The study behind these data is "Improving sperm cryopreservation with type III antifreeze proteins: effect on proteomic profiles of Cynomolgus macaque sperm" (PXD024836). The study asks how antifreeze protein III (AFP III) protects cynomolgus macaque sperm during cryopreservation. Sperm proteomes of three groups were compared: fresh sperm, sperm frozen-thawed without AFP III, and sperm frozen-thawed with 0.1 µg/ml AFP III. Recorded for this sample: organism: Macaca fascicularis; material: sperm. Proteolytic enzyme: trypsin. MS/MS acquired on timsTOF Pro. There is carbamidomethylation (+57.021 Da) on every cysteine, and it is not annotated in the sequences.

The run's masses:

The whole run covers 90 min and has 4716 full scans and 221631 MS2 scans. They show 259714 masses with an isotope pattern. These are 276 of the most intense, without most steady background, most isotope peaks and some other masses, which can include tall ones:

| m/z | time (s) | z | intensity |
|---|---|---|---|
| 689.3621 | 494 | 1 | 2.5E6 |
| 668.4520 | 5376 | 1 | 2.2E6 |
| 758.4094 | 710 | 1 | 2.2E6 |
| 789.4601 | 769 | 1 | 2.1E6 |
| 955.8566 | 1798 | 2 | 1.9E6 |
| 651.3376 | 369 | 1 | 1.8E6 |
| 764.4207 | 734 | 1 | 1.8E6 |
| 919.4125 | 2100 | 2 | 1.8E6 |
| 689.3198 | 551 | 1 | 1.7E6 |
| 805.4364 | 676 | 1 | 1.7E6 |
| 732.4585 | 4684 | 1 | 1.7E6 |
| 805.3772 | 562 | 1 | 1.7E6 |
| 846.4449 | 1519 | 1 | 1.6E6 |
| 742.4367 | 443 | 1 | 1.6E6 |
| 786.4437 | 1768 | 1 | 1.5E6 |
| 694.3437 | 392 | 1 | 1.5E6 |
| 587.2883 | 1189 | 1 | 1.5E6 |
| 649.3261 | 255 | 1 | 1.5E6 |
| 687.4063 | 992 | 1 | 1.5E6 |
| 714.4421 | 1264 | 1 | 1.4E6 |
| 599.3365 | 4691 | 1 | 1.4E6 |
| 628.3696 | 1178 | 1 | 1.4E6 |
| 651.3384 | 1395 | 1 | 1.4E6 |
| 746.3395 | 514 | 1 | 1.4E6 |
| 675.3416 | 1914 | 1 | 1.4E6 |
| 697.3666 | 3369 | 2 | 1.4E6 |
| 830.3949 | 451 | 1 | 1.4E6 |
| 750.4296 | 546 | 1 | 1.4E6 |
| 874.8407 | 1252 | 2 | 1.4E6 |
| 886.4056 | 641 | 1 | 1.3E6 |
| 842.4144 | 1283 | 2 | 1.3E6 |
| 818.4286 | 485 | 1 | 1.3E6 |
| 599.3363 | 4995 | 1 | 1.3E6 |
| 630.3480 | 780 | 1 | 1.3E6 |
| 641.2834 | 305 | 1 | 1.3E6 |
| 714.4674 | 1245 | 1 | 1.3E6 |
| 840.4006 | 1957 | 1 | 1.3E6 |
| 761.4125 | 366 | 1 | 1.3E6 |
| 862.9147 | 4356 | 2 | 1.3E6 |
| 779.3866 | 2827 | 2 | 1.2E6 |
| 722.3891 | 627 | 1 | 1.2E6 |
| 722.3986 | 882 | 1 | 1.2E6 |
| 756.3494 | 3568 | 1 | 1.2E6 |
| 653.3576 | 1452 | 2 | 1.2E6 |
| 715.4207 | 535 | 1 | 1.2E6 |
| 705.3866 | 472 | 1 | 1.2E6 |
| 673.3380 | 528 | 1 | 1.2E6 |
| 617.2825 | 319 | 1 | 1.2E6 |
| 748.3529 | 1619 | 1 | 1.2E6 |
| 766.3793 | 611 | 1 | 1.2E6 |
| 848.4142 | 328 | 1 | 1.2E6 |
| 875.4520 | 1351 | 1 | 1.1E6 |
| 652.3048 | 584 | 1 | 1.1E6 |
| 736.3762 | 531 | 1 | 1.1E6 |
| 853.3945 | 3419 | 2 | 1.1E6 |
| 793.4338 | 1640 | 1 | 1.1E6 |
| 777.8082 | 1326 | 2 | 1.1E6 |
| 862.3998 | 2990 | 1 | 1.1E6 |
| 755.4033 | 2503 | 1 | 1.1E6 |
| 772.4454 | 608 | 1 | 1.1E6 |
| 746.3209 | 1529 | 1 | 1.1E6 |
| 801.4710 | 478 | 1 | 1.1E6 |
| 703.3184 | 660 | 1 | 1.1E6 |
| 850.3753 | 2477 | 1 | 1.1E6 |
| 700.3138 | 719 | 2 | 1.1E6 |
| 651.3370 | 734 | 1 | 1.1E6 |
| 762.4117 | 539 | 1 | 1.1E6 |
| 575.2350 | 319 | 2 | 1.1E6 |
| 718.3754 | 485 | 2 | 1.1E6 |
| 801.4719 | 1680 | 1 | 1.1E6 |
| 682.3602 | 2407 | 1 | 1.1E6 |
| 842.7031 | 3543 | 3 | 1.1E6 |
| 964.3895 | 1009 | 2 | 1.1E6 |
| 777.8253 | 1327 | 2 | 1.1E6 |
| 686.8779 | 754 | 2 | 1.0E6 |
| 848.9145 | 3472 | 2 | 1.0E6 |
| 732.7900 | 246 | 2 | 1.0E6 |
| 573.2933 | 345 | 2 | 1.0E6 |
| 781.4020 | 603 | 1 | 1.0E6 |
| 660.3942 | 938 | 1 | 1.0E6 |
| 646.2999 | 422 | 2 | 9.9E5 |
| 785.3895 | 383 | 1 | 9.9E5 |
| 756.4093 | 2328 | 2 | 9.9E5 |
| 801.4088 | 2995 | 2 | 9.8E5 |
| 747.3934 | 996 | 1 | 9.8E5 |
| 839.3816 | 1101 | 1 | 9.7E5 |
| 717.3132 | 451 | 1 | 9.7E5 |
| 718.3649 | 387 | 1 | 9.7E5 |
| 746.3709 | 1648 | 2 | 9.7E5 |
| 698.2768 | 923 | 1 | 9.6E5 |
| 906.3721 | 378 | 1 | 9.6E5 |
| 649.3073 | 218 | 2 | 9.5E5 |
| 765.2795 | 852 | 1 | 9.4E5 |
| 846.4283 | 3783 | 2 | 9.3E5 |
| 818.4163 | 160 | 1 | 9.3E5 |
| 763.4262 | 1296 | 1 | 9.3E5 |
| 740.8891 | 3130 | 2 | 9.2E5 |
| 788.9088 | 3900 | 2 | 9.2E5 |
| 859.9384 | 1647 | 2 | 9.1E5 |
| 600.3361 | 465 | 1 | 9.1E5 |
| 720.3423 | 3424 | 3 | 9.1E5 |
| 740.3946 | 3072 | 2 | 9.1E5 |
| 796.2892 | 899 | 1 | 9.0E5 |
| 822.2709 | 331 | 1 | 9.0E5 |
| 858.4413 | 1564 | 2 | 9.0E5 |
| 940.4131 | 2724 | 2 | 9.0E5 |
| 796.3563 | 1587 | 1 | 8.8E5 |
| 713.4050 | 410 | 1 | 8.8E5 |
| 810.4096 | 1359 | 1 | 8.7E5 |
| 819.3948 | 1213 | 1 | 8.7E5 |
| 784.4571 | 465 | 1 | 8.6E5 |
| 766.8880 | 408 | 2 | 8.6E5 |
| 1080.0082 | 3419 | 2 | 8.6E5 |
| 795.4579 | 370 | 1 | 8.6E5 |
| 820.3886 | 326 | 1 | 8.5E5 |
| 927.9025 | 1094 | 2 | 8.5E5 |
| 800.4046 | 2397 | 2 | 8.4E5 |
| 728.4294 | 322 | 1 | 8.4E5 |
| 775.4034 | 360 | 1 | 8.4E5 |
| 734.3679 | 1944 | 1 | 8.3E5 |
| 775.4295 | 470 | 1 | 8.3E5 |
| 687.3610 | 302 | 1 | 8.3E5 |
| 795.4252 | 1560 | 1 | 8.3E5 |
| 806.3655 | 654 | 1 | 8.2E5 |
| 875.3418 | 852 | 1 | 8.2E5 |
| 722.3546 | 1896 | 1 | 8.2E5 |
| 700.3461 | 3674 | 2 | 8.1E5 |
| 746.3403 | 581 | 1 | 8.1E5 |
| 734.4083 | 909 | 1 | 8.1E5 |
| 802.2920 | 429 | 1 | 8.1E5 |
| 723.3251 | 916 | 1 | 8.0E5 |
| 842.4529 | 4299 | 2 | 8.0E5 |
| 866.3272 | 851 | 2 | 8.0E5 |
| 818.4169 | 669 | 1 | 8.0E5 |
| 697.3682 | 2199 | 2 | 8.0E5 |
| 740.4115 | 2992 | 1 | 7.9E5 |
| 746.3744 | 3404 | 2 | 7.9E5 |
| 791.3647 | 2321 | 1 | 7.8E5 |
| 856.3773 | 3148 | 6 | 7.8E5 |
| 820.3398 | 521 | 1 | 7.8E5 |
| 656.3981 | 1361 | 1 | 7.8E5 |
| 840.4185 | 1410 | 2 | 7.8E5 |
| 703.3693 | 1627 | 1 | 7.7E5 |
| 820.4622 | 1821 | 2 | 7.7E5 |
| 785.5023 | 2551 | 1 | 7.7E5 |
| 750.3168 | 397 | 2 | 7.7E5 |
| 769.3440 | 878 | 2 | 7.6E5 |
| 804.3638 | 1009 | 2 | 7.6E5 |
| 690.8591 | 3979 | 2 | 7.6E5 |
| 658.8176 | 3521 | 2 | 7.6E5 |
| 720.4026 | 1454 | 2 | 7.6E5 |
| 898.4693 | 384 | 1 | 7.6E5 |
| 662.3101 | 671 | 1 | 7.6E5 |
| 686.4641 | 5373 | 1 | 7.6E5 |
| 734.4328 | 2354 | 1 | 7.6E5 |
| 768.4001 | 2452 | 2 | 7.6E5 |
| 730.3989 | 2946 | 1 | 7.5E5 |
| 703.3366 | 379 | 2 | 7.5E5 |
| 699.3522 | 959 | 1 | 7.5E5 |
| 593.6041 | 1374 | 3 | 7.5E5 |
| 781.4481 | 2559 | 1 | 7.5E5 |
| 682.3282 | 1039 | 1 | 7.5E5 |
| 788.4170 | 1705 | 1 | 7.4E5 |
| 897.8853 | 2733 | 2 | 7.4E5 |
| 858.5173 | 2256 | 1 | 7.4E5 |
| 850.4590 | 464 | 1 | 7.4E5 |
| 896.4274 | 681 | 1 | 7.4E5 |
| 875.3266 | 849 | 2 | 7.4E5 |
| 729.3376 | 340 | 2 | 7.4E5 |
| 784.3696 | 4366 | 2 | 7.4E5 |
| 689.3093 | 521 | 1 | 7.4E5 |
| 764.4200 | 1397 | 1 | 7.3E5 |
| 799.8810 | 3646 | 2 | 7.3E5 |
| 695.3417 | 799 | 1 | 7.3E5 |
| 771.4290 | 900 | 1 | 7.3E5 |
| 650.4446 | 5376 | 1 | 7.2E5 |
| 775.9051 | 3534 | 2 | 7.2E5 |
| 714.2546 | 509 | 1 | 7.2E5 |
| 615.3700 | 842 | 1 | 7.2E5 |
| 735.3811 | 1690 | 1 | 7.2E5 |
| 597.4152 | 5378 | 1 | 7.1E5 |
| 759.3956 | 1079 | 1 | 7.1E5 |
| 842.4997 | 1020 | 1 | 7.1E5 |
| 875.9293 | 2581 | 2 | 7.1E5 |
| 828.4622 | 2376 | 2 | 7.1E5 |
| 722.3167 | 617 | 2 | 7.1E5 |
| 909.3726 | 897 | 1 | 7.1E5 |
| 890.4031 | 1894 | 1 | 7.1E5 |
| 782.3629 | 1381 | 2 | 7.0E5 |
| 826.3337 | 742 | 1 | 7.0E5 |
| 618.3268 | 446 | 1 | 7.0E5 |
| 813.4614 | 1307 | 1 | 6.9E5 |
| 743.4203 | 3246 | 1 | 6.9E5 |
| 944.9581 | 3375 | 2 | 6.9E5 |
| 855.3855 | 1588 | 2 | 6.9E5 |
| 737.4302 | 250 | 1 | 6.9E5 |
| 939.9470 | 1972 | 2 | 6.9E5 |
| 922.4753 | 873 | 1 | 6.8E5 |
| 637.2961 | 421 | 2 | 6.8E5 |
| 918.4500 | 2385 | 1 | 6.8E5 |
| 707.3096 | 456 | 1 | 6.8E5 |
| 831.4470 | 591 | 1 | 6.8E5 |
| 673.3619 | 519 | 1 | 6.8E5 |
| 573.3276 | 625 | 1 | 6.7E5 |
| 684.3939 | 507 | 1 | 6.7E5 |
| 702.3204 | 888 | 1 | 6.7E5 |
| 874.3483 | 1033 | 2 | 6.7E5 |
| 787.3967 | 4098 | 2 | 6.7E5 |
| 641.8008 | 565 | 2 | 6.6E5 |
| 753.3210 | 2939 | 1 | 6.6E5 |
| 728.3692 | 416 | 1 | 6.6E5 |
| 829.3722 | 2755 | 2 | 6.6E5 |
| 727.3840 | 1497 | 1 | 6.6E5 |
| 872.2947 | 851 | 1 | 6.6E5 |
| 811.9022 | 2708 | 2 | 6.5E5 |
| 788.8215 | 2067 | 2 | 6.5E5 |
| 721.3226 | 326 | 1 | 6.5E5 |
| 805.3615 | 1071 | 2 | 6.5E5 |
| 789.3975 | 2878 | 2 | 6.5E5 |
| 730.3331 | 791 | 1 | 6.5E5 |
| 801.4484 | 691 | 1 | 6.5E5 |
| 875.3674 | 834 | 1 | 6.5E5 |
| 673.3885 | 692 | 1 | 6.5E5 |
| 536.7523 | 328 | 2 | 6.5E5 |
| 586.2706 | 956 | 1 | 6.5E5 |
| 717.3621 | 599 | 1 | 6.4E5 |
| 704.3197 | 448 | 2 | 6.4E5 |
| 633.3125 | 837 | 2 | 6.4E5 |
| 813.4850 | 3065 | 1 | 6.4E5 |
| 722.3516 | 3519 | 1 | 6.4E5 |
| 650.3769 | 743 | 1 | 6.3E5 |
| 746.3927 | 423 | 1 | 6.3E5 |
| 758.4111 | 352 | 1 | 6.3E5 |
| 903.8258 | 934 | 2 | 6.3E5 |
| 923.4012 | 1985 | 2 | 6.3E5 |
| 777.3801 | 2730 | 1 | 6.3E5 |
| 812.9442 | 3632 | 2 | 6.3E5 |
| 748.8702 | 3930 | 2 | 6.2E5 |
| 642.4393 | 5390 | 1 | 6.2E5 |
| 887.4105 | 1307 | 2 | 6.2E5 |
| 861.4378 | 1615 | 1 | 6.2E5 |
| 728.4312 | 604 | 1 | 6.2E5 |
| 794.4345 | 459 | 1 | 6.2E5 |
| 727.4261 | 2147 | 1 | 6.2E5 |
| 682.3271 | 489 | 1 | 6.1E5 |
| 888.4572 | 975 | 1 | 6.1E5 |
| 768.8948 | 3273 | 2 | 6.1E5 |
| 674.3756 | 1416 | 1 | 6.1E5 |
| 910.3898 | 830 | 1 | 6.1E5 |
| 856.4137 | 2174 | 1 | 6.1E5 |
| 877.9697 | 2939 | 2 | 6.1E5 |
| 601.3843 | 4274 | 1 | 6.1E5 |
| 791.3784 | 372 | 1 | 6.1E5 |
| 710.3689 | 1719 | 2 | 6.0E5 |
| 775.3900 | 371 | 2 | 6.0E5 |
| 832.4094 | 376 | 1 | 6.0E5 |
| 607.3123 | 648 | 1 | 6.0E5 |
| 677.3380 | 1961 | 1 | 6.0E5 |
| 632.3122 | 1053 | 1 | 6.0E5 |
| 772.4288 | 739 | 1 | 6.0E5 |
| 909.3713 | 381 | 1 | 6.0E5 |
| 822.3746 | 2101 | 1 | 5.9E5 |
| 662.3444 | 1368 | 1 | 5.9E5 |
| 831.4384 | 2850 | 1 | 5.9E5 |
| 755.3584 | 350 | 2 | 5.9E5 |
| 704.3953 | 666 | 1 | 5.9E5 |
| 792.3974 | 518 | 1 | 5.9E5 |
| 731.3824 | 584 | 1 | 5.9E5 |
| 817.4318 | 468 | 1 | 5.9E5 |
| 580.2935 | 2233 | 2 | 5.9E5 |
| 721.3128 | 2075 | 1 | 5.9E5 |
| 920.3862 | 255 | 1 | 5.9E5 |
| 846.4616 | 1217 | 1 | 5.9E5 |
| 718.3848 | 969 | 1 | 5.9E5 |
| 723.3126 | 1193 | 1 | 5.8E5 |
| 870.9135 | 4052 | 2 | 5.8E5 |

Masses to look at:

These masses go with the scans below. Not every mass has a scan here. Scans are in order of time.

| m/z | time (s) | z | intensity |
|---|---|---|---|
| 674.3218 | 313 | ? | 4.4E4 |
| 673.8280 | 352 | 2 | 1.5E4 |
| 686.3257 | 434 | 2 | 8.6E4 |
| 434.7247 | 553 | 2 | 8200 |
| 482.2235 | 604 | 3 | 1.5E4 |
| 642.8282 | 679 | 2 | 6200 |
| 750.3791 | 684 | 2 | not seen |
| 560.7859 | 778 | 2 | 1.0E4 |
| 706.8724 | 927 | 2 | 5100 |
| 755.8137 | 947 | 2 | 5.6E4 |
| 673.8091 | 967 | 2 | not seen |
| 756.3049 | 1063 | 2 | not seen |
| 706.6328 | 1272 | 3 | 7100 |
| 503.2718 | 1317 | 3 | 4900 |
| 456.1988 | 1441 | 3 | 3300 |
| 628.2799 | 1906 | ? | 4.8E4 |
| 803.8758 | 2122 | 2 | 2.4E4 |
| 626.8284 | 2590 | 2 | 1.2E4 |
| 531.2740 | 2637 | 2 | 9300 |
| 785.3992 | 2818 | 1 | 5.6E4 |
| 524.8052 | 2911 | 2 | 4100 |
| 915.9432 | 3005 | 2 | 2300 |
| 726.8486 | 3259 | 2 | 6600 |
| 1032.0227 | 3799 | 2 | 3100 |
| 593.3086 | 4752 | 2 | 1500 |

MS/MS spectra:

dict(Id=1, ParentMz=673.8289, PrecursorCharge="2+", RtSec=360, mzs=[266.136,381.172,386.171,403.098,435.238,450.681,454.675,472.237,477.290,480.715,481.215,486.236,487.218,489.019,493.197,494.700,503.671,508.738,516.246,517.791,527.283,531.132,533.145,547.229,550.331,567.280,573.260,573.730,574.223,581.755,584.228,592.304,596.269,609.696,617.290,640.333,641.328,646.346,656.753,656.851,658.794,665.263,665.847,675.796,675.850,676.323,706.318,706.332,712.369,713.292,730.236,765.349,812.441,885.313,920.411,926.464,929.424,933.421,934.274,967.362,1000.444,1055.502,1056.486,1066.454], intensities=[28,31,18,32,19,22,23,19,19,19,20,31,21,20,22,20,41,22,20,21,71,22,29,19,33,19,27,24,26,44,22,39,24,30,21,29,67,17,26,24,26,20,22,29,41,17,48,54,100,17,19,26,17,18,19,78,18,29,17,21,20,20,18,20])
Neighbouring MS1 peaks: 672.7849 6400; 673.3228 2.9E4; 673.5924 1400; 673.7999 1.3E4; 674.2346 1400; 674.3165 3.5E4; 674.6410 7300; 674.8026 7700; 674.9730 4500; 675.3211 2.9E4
Fragment assignments: 527.283: y5, 641.328: y7 +GG, 712.369: y8 +A, 926.464: y10 +DV, 1055.502: y11 +E, 592.304: y12 2+ +K, 706.332: b6, 567.280: y6-NH3, 617.290: b5-H2O, 472.237: int. KEDV
Assignment: YKEDVAGGPGPTR, probability 99%

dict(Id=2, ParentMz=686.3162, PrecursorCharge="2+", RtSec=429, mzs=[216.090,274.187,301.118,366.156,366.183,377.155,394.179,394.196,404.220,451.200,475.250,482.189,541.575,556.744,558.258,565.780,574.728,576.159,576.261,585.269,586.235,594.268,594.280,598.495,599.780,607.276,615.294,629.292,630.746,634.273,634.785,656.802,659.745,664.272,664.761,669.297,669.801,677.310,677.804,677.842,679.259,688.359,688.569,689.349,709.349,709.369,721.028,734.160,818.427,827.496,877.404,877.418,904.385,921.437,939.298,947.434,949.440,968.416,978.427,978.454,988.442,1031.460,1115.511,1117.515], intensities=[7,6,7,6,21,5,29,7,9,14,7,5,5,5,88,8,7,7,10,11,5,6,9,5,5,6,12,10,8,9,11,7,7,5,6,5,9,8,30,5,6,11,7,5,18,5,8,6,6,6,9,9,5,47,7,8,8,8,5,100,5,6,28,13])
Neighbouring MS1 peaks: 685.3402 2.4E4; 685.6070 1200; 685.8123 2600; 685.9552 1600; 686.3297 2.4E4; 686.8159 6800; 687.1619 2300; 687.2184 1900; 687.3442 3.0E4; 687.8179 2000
Fragment assignments: 404.220: y4, 475.250: y5 +A, 709.349: y7 +SF, 921.437: y9 +PD, 978.454: y10 +G, 1115.511: y11 +H, 558.258: y11 2+, 629.292: y13 2+ +AA, 394.179: b4, 451.200: b5 +G, 968.416: b10, 585.269: y12-NH3 2+, 377.155: b4-NH3, 366.183: a4, 677.310: precursor-H2O 2+, 677.804: precursor-NH3 2+
Assignment: NAAHGPDSFASAAR, probability 90%

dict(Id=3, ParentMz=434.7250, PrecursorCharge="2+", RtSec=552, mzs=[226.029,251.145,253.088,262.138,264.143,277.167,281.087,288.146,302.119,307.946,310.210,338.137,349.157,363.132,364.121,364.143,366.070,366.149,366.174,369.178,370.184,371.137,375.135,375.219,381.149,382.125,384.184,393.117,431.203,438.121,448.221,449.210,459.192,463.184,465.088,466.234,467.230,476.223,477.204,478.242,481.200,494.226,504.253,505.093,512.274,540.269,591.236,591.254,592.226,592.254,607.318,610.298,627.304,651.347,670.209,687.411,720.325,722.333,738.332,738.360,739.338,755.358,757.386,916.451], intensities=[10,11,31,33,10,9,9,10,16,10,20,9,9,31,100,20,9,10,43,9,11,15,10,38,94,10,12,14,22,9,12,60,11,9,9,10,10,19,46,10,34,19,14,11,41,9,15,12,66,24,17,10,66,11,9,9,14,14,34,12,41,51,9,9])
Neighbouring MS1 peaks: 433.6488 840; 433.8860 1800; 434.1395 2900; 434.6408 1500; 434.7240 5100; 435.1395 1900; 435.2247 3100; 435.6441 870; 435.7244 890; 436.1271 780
Fragment assignments: 262.138: y2 +DK, 375.219: y3 +L, 512.274: y4 +H, 627.304: y5 +D, 755.358: y6 +Q, 494.226: b4, 607.318: b5 +L, 722.333: b6 +D, 738.332: y6-NH3, 369.178: y6-H2O 2+, 476.223: b4-H2O, 477.204: b4-NH3, 466.234: a4, 366.174: int. DHL, 381.149: int. QDH, 481.200: int. DHLD
Assignment: LQDHLDK, probability 99%

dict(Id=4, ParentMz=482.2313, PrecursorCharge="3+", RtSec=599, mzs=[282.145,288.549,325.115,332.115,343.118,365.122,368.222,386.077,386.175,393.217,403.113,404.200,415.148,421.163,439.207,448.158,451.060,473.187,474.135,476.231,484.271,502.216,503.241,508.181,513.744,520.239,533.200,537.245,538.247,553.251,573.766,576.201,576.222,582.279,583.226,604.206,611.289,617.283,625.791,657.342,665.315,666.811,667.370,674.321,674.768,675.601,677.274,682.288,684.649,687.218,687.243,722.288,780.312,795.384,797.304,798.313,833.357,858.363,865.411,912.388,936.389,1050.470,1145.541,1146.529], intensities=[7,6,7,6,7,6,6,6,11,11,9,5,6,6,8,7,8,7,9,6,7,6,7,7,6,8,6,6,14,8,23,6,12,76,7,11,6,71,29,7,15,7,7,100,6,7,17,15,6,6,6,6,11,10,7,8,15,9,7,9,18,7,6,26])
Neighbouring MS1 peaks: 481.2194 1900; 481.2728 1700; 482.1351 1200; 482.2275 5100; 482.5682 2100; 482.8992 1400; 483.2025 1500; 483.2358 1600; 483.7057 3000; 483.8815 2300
Fragment assignments: 393.217: y3 +FAR, 553.251: y4 +C, 682.288: y5 +E, 797.304: y6 +D, 582.279: y9 2+ +PIR, 625.791: y10 2+ +S, 674.321: y11 2+ +P, 282.145: b3 +PPS, 936.389: y7-NH3, 1145.541: y9-H2O, 1146.529: y9-NH3, 573.766: y9-NH3 2+, 617.283: y10-NH3 2+, 665.315: y11-H2O 2+, 476.231: precursor-H2O 3+, 508.181: int. ECFA
Assignment: PPSPIRDECFAR, probability 99%

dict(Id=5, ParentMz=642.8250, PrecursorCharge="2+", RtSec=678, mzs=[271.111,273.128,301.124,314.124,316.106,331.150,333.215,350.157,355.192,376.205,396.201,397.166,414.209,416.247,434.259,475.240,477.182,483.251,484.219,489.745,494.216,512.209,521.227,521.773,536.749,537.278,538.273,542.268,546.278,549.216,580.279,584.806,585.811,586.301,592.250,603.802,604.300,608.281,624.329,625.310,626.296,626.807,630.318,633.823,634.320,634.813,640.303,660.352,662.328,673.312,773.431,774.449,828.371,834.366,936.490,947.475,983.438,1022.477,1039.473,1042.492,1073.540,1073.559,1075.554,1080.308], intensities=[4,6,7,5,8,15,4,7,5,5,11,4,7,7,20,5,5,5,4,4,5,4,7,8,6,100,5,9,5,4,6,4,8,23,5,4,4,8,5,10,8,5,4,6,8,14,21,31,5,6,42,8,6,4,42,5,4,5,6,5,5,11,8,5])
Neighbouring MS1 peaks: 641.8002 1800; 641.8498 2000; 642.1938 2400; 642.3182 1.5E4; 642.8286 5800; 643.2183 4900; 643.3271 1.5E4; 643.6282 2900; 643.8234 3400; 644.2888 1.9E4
Fragment assignments: 333.215: y3 +SVK, 434.259: y4 +T, 660.352: y6 +PE, 773.431: y7 +L, 936.490: y8 +Y, 1073.559: y9 +H, 537.278: y9 2+, 585.811: y10 2+ +P, 625.310: b5, 1039.473: b9, 416.247: y4-H2O, 546.278: y5-NH3, 331.150: b3-H2O, 494.216: b4-H2O, 608.281: b5-NH3, 834.366: b7-NH3, 1022.477: b9-NH3, 633.823: precursor-H2O 2+, 634.320: precursor-NH3 2+, 414.209: int. HYL
Assignment: NPHYLPETSVK, probability 99%

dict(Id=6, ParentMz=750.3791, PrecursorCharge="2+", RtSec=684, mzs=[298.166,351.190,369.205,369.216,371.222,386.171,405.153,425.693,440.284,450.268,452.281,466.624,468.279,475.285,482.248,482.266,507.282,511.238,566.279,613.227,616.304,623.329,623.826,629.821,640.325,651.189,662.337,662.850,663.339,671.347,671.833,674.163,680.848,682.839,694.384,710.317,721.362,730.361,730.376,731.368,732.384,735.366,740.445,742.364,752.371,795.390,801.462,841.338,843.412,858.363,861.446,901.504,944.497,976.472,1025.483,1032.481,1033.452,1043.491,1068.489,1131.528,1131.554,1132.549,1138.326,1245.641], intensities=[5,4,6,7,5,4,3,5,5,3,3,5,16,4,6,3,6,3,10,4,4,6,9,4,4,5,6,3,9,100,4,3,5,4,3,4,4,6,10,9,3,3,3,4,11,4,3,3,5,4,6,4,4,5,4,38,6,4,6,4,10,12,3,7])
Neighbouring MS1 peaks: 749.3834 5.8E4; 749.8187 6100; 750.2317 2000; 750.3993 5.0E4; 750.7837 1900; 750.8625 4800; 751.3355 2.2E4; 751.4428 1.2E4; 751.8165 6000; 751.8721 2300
Fragment assignments: 475.285: y4, 732.384: y6 +EQ, 1032.481: y9 +GDQ, 1131.554: y10 +V, 566.279: y10 2+, 671.347: y12 2+ +PI, 468.279: b5, 640.325: b7 +GD, 1025.483: b10 +QEQ, 843.412: y7-NH3, 662.337: y12-H2O 2+, 450.268: b5-H2O, 440.284: a5, 1132.549: y10 isotope
Assignment: SAPIVGDQEQAEKK, probability 90%

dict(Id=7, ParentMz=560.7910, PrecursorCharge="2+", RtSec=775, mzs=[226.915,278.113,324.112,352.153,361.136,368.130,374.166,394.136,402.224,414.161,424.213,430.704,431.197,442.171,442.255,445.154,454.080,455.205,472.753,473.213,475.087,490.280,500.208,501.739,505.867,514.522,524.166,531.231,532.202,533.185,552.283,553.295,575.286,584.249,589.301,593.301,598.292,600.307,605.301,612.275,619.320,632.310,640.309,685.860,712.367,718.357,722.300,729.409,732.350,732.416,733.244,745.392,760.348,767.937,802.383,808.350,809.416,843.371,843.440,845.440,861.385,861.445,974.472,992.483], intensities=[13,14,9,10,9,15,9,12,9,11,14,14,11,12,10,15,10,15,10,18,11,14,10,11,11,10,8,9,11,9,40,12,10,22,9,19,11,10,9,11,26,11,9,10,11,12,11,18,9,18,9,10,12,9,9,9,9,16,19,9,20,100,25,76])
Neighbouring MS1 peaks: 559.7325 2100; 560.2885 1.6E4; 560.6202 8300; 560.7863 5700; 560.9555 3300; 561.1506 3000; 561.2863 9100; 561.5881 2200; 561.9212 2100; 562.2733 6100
Fragment assignments: 490.280: y4, 619.320: y5 +E, 861.445: y7 +EL, 992.483: y8 +M, 760.348: b6, 861.385: b7 +T, 431.197: b7 2+, 974.472: b8 +I, 843.440: y7-H2O, 843.371: b7-H2O, 732.350: a6, 552.283: precursor-NH3 2+
Assignment: KMELEETIK, probability 99%

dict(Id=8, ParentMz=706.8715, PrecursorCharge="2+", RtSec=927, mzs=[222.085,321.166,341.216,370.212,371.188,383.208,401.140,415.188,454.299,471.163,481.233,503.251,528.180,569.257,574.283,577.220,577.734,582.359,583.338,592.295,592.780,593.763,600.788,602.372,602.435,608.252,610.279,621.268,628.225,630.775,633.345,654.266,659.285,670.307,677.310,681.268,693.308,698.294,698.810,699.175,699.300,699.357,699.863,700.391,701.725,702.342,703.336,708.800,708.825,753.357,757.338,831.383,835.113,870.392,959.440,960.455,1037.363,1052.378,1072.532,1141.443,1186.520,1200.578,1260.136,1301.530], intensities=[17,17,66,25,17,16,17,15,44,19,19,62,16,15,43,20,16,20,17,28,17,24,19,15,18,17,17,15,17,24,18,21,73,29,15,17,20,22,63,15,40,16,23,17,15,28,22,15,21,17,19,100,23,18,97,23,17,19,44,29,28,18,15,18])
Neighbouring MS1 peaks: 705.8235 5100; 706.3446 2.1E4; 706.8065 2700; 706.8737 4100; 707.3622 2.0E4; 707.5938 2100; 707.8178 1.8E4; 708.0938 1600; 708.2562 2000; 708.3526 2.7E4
Fragment assignments: 503.251: y4, 574.283: y5 +A, 702.342: y6 +Q, 831.383: y7 +E, 959.440: y8 +Q, 1072.532: y9 +L, 1200.578: y10 +Q, 600.788: y10 2+, 341.216: b3 +LVQ, 454.299: b4 +L, 582.359: b5 +Q, 592.295: y10-NH3 2+, 371.188: int. LQE
Assignment: LVQLQEQAEAQR, probability 99%

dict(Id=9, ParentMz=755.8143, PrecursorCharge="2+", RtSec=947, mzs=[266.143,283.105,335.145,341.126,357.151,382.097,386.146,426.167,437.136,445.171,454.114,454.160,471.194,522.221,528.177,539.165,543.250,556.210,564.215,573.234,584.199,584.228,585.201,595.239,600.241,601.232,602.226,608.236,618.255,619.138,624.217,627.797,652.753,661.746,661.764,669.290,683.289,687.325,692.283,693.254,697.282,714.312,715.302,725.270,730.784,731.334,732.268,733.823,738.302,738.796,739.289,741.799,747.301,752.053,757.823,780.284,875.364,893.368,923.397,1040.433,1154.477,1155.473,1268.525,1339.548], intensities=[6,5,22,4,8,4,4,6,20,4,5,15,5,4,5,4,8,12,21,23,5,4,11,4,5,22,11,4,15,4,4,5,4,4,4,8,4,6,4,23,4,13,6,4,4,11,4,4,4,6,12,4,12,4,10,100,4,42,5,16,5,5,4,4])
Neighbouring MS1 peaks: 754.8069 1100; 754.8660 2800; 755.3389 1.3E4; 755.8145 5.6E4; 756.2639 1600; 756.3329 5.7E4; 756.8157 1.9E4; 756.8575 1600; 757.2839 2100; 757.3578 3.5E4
Fragment assignments: 335.145: y2 +CR, 564.215: y4 +ND, 693.254: y5 +E, 780.284: y6 +S, 893.368: y7 +L, 1040.433: y8 +F, 1154.477: y9 +N, 1268.525: y10 +N, 1339.548: y11 +A, 357.151: b4, 618.255: b6 +NF, 731.334: b7 +L, 875.364: y7-H2O, 661.764: y11-NH3 2+, 454.160: b5-NH3, 600.241: b6-H2O, 601.232: b6-NH3, 714.312: b7-NH3, 747.301: precursor-NH3 2+, 1155.473: y9 isotope
Assignment: GNANNFLSENDCR, probability 99%

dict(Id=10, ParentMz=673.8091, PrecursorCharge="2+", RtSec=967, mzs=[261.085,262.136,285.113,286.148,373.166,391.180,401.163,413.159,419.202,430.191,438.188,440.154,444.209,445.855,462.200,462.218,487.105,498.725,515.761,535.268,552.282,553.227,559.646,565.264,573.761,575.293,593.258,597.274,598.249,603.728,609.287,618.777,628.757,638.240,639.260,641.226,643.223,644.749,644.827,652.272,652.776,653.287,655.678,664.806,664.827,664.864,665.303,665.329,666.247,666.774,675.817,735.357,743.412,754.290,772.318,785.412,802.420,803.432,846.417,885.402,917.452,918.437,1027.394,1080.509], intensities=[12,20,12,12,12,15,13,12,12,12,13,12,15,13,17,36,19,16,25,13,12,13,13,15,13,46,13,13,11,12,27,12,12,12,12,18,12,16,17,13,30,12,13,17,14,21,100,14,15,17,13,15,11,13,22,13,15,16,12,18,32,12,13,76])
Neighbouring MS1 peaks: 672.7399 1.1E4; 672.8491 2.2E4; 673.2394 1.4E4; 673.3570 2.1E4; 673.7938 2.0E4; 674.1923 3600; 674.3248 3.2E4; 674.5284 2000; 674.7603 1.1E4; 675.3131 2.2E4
Fragment assignments: 262.136: y2 +DK, 391.180: y3 +E, 462.218: y4 +A, 575.293: y5 +L, 802.420: y7 +NL, 917.452: y8 +D, 1080.509: y9 +Y, 609.287: y10 2+ +H, 772.318: b6, 885.402: b7 +L, 373.166: y3-H2O, 444.209: y4-H2O, 641.226: b5-H2O, 664.806: precursor-H2O 2+, 665.303: precursor-NH3 2+
Assignment: EHYDNLLAEDK, probability 99%

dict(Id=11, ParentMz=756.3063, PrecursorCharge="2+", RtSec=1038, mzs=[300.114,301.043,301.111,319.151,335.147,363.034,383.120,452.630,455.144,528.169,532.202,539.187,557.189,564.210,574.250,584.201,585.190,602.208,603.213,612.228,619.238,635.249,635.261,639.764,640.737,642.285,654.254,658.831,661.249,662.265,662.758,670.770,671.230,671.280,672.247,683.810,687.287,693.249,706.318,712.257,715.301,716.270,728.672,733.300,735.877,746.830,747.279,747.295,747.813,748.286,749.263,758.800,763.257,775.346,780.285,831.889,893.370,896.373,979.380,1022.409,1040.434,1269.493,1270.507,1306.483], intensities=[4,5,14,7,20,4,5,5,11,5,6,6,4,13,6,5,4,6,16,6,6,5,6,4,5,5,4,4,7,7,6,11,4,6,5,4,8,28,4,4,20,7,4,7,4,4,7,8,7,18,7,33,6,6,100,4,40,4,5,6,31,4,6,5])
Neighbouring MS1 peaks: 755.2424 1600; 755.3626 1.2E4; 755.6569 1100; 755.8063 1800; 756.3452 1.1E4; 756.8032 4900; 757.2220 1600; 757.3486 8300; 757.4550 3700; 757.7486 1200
Compared with scan 9, the neutral mass is about 0.98 Da heavier. Recurring here: scan 9's y2, y4, y5, y6, y7 and y8. Shifted by that mass: that scan's b6 to 619.238, y10 to 1269.493.
Fragment assignments: 335.147: y2 +CR, 564.210: y4 +ND, 693.249: y5 +E, 780.285: y6 +S, 893.370: y7 +L, 1040.434: y8 +F, 1269.493: y10 +N[+0.9840]N, 635.261: y10 2+, 670.770: y11 2+ +A, 619.238: b6, 763.257: y6-NH3, 1022.409: y8-H2O, 662.265: y11-NH3 2+, 455.144: b5-NH3, 602.208: b6-NH3, 715.301: b7-NH3, 747.295: precursor-H2O 2+, 301.111: int. NAN[+0.9840], 1270.507: y10 isotope
Assignment: GNAN[+0.9840]NFLSENDCR, probability 75%; or GNANN[+0.9840]FLSENDCR, probability 15%; or GN[+0.9840]ANNFLSENDCR, probability 5%

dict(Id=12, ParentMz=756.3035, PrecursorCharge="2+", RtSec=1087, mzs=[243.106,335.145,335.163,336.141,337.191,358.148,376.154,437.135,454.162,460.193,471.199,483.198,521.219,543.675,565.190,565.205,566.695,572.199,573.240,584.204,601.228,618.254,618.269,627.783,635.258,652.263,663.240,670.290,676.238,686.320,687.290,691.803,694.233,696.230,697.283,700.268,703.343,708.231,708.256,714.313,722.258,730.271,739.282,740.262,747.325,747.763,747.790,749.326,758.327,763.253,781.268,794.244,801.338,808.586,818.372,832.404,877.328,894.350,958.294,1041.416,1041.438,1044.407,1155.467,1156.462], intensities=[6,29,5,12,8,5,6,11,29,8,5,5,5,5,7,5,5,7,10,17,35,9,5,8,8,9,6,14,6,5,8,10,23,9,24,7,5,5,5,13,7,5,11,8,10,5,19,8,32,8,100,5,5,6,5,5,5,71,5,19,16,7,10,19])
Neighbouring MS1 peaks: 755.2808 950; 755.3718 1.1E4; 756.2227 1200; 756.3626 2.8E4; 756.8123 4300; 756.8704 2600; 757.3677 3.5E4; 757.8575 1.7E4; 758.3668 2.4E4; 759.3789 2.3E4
Against scan 9, the neutral mass is about 0.98 Da heavier. Recurring here: that scan's b6 and y2. Shifted by that mass: that scan's y4 to 565.205, y5 to 694.233, y6 to 781.268, y7 to 894.350, y9 to 1155.467.
Fragment assignments: 335.145: y2 +CR, 565.205: y4 +N[+0.9840]D, 694.233: y5 +E, 781.268: y6 +S, 894.350: y7 +L, 1041.438: y8 +F, 521.219: y8 2+, 1155.467: y9 +N, 635.258: y10 2+ +N, 243.106: b3 +GNA, 471.199: b5 +NN, 618.269: b6 +F, 818.372: b8 +LS, 676.238: y5-H2O, 763.253: y6-H2O, 877.328: y7-NH3, 454.162: b5-NH3, 601.228: b6-NH3, 714.313: b7-NH3, 801.338: b8-NH3, 747.790: precursor-NH3 2+
Assignment: GNANNFLSEN[+0.9840]DCR, probability 95%

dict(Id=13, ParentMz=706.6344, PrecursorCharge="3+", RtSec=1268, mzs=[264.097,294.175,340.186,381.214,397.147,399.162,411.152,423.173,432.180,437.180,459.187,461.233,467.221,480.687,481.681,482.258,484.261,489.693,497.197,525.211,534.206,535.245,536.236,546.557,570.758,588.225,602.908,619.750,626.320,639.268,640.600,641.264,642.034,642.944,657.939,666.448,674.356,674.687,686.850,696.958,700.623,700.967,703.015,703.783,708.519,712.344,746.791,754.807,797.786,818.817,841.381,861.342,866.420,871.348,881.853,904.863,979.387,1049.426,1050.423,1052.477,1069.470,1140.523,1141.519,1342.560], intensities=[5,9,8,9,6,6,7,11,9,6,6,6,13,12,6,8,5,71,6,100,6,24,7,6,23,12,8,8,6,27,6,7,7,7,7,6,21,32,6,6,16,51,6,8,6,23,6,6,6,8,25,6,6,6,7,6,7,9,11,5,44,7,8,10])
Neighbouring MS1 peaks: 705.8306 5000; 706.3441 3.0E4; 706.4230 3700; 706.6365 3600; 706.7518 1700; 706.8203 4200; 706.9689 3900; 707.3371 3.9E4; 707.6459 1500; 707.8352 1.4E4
Fragment assignments: 294.175: y2 +FK, 381.214: y3 +S, 482.258: y4 +T, 712.344: y6 +TE, 841.381: y7 +E, 1069.470: y9 +PM, 535.245: y9 2+, 1140.523: y10 +A, 570.758: y10 2+, 1342.560: y12 +SD, 881.853: y16 2+, 639.268: b6, 432.180: b8 2+ +HS, 489.693: b9 2+ +D, 1049.426: b10 +A, 525.211: b10 2+, 703.783: b13 2+ +PME, 818.817: b15 2+ +TE, 619.750: y11-NH3 2+, 467.221: b4-H2O, 423.173: b8-H2O 2+, 480.687: b9-H2O 2+, 700.623: precursor-H2O 3+, 700.967: precursor-NH3 3+, 459.187: int. PMET, 588.225: int. PMETE, 1050.423: b10 isotope, 1141.519: y10 isotope
Assignment: QNLEGD[-18.0106]HSDAPMETETSFK, probability 50%; or QNLE[-18.0106]GDHSDAPMETETSFK, probability 30%; or QNLEGDHS[-18.0106]DAPMETETSFK, probability 5%; or none of these, probability 15%

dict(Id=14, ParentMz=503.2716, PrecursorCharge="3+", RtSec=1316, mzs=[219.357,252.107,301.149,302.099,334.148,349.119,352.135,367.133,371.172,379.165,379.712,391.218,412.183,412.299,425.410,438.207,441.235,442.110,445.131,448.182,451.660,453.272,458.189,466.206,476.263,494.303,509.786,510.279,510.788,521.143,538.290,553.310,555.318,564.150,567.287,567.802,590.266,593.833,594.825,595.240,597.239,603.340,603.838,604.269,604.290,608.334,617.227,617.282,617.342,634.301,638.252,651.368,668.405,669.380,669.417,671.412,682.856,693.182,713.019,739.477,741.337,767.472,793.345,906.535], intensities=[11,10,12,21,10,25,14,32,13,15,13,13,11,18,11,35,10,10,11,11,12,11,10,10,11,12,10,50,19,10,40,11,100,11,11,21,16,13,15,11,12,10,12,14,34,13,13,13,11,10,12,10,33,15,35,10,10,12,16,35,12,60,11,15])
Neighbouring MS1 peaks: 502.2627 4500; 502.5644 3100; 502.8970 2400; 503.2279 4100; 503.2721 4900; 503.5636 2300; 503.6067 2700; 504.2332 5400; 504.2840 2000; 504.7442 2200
Fragment assignments: 604.290: y5, 555.318: b5, 668.405: b6 +L, 767.472: b7 +V, 510.279: b9 2+ +HD, 538.290: b5-NH3, 739.477: a7, 367.133: int. HDN
Assignment: RIGIDLVHDNVEK, probability 90%

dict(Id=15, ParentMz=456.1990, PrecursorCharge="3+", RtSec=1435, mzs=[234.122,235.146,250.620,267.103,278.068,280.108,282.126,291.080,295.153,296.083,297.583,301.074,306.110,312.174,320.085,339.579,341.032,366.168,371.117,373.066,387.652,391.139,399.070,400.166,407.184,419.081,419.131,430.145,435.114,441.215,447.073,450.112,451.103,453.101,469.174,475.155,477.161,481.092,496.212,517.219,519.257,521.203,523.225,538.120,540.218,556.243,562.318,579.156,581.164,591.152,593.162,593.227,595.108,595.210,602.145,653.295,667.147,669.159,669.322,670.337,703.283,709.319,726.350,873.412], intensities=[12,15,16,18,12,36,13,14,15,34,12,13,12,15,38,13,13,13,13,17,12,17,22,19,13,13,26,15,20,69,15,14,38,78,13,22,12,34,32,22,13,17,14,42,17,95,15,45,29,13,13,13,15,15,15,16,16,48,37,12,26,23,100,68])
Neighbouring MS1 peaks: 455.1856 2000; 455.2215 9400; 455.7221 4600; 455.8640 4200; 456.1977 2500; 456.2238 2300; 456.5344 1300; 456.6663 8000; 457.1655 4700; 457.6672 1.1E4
Fragment assignments: 312.174: y2 +HR, 441.215: y3 +E, 556.243: y4 +D, 669.322: y5 +L, 726.350: y6 +G, 873.412: y7 +F, 517.219: y8 2+ +C, 295.153: y2-NH3, 709.319: y6-NH3
Assignment: GFQCFGLDEHR with an M+1 precursor, probability 95%

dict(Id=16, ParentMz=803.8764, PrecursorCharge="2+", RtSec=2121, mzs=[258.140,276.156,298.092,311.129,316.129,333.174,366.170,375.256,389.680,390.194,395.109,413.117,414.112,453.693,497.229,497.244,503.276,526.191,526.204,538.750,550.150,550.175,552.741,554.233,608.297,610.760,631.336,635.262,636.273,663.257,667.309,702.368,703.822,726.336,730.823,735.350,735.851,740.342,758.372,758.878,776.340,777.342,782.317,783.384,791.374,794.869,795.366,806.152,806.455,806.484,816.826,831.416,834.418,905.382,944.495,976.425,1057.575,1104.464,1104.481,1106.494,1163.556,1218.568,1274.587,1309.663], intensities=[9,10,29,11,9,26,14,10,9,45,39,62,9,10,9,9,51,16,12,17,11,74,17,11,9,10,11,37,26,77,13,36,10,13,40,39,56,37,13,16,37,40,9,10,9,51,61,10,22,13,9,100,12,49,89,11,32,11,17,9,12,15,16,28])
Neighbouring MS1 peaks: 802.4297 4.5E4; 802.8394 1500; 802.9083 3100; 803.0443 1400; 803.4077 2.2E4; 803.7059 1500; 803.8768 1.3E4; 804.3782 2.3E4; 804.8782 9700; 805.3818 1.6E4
Fragment assignments: 276.156: y2 +EK, 333.174: y3 +G, 390.194: y4 +G, 503.276: y5 +L, 631.336: y6 +Q, 702.368: y7 +A, 831.416: y8 +E, 944.495: y9 +I, 1057.575: y10 +L, 1309.663: y12 +DH, 735.350: y13 2+ +C, 298.092: b2 +HC, 413.117: b3 +D, 550.175: b4 +H, 663.257: b5 +L, 776.340: b6 +I, 905.382: b7 +E, 976.425: b8 +A, 1104.481: b9 +Q, 552.741: b9 2+, 1274.587: b11 +LG, 730.823: b13 2+ +GE, 258.140: y2-H2O, 726.336: y13-H2O 2+, 395.109: b3-H2O, 635.262: a5, 794.869: precursor-H2O 2+, 795.366: precursor-NH3 2+, 366.170: int. DHL, 526.204: int. CDHL, 735.851: y13 2+ isotope
Assignment: HCDHLIEAQLGGEK, probability 99%

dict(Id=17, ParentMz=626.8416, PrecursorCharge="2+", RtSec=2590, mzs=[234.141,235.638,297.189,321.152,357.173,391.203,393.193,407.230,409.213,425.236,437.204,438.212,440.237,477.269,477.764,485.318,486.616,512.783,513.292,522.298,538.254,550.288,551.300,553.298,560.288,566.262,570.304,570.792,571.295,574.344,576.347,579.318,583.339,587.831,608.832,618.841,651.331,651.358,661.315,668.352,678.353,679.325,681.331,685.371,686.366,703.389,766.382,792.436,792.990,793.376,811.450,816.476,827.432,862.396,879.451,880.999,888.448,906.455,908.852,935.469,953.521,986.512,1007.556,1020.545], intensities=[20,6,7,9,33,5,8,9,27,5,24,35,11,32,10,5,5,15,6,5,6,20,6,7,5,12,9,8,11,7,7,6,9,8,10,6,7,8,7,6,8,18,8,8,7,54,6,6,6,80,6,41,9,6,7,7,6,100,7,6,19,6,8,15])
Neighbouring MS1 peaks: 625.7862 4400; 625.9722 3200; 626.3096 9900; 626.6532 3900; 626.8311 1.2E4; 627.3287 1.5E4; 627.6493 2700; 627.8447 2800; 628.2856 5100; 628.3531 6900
Fragment assignments: 234.141: y2 +SK, 574.344: y5 +NLL, 703.389: y6 +E, 816.476: y7 +L, 953.521: y8 +H, 477.269: y8 2+, 512.783: y9 2+ +A, 570.304: y10 2+ +D, 437.204: b4, 550.288: b5 +L, 679.325: b6 +E, 793.376: b7 +N, 906.455: b8 +L, 685.371: y6-H2O, 686.366: y6-NH3, 1007.556: y9-NH3, 661.315: b6-H2O, 888.448: b8-H2O, 409.213: a4, 522.298: a5, 357.173: int. LEN
Assignment: LDAHLENLLSK, probability 99%

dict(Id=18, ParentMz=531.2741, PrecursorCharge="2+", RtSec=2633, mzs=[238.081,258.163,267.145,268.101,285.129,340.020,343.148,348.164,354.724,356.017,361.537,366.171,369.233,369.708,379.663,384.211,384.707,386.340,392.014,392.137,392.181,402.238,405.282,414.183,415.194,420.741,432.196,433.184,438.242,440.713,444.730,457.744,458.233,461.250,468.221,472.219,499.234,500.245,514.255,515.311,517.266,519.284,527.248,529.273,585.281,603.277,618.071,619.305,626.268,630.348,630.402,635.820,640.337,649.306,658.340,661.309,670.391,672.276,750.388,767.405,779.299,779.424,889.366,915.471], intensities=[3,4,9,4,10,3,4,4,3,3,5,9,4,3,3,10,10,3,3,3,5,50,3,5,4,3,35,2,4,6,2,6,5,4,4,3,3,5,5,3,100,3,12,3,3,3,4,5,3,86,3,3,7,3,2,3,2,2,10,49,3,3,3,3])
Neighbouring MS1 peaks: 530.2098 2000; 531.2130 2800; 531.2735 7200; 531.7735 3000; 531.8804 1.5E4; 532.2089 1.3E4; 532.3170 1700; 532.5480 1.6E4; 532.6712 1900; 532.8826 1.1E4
Fragment assignments: 402.238: y4, 517.266: y5 +D, 630.348: y6 +I, 767.405: y7 +H, 384.211: y7 2+, 457.744: y8 2+ +F, 432.196: b3 +FFH, 500.245: y5-NH3, 750.388: y7-NH3, 414.183: b3-H2O, 267.145: a2, 285.129: int. FH, 366.171: int. HID
Assignment: FFHIDIGGR, probability 99%

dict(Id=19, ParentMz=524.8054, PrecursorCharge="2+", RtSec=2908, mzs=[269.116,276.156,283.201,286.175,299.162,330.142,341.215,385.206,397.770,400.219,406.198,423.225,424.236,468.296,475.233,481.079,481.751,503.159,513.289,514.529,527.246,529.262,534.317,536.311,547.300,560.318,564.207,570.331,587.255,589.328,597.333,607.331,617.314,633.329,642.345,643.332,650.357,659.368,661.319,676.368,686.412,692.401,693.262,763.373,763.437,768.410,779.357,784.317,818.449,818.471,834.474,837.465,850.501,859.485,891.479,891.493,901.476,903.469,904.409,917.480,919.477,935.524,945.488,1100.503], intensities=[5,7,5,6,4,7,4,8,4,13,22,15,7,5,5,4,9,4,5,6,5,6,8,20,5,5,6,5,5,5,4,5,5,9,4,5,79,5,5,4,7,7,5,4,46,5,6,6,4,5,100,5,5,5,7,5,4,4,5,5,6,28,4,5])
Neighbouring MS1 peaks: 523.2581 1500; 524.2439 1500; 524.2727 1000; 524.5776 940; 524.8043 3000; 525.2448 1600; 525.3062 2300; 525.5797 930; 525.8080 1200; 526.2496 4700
Fragment assignments: 423.225: y3 +FTR, 536.311: y4 +L, 650.357: y5 +N, 763.437: y6 +L, 834.474: y7 +A, 935.524: y8 +T, 286.175: b3 +ITA, 406.198: y3-NH3, 633.329: y5-NH3, 341.215: int. LNL
Assignment: ITALNLFTR, probability 99%

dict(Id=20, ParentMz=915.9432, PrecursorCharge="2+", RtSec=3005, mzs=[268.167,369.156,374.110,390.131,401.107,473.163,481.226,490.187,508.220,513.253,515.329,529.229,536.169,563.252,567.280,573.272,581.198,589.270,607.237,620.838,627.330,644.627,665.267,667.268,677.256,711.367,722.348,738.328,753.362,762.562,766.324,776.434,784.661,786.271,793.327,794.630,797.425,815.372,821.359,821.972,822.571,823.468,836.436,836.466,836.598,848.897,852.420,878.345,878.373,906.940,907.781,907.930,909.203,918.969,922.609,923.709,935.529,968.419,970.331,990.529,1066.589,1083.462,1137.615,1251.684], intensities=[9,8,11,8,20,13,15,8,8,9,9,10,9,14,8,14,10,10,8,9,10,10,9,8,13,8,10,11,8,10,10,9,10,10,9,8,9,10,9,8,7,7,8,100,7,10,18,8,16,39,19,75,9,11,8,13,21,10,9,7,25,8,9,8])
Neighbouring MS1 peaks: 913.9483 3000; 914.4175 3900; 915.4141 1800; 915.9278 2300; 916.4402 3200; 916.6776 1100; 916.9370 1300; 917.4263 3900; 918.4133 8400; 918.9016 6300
Fragment assignments: 515.329: y5, 836.466: y8 +PSH, 935.529: y9 +V, 1066.589: y10 +M, 1137.615: y11 +A, 581.198: b4, 401.107: b3-NH3, 677.256: b5-NH3, 878.345: b7-H2O, 906.940: precursor-H2O 2+, 508.220: int. CYLA
Assignment: QECYLAMVPSHAVVAR, probability 90%

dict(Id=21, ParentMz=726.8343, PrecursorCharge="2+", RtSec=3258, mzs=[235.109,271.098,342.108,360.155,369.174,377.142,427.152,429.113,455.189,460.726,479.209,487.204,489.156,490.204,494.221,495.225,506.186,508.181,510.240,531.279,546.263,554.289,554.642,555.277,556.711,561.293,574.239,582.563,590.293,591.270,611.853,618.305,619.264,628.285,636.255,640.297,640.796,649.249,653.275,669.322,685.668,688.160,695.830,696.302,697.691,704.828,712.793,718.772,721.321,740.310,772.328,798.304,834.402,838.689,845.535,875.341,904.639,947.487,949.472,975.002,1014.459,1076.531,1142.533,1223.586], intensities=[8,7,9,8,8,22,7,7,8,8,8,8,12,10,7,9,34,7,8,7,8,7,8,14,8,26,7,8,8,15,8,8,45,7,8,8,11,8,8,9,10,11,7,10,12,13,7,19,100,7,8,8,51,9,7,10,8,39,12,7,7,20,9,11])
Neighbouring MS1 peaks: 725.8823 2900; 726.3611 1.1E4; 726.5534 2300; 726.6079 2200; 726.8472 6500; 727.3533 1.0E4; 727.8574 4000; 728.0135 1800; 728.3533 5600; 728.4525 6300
Fragment assignments: 561.293: y5, 721.321: y6 +C, 834.402: y7 +L, 947.487: y8 +L, 1076.531: y9 +E, 1223.586: y10 +F, 377.142: b3 +NDF, 506.186: b4 +E, 619.264: b5 +L, 489.156: b4-NH3, 875.341: b7-NH3, 591.270: a5
Assignment: NDFELLCLDGTR, probability 99%

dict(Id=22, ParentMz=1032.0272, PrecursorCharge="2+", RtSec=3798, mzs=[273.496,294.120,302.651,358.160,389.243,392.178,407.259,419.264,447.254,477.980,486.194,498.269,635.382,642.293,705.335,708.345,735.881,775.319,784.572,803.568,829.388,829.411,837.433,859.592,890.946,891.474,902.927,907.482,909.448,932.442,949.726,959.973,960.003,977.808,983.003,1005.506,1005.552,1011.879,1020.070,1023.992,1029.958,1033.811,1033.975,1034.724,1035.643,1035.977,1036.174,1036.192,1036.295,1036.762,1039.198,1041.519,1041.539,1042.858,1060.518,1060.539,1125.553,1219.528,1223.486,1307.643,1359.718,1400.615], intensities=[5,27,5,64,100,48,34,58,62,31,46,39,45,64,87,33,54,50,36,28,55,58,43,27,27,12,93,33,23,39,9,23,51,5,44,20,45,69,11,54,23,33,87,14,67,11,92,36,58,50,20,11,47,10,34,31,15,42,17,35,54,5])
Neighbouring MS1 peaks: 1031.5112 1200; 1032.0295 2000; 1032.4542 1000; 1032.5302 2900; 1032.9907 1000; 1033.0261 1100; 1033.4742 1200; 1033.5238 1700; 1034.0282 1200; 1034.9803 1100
Fragment assignments: 407.259: y3 +FLK, 907.482: y8, 447.254: b4, 705.335: b6 +EE, 1041.519: b9-H2O
Assignment: VALYEEPEKPNSALDFLK, probability 55%; or none of these, probability 45%

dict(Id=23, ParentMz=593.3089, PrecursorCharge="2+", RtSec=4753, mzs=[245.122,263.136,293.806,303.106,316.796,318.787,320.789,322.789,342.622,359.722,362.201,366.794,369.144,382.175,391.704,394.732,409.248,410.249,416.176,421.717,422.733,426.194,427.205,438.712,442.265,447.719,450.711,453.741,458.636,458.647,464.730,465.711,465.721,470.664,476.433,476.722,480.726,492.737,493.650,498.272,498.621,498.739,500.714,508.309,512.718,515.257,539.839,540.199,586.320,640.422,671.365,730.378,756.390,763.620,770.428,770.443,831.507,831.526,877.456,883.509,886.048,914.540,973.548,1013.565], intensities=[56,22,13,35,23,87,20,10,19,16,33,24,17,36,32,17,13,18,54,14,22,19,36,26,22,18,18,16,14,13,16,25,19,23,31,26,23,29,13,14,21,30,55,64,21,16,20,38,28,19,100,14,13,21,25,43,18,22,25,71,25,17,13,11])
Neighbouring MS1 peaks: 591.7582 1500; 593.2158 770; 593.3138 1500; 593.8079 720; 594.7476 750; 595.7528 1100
Fragment assignments: 409.248: y3 +YVK, 508.309: y4 +V, 671.365: y5 +Y, 770.443: y6 +V, 442.265: y7 2+ +I, 303.106: b2 +[+42.0106]-ME, 515.257: b4 +IV, 498.272: y8-NH3 2+
Assignment: [+42.0106]-MEIVYVYVK, probability 99%

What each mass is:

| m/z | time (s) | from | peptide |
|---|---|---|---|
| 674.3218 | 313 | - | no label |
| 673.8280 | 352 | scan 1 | YKEDVAGGPGPTR |
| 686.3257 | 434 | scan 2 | NAAHGPDSFASAAR |
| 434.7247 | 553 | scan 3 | LQDHLDK |
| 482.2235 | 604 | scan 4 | PPSPIRDECFAR |
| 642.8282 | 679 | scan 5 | NPHYLPETSVK |
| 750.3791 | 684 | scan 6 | SAPIVGDQEQAEKK |
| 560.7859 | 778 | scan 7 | KMELEETIK |
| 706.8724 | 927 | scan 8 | LVQLQEQAEAQR |
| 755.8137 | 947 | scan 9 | GNANNFLSENDCR |
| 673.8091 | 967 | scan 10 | EHYDNLLAEDK |
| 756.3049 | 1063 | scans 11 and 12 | GNANNFLSEN[+0.9840]DCR |
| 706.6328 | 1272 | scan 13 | QNLEGD[-18.0106]HSDAPMETETSFK (site uncertain) |
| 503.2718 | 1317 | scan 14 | RIGIDLVHDNVEK |
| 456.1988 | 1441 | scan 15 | GFQCFGLDEHR with an M+1 precursor |
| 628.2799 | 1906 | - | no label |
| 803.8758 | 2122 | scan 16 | HCDHLIEAQLGGEK |
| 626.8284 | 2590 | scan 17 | LDAHLENLLSK |
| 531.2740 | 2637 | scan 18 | FFHIDIGGR |
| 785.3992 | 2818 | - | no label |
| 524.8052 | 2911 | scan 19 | ITALNLFTR |
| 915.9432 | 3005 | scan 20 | QECYLAMVPSHAVVAR |
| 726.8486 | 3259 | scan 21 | NDFELLCLDGTR |
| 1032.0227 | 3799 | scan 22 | VALYEEPEKPNSALDFLK (uncertain) |
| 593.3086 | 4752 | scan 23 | [+42.0106]-MEIVYVYVK |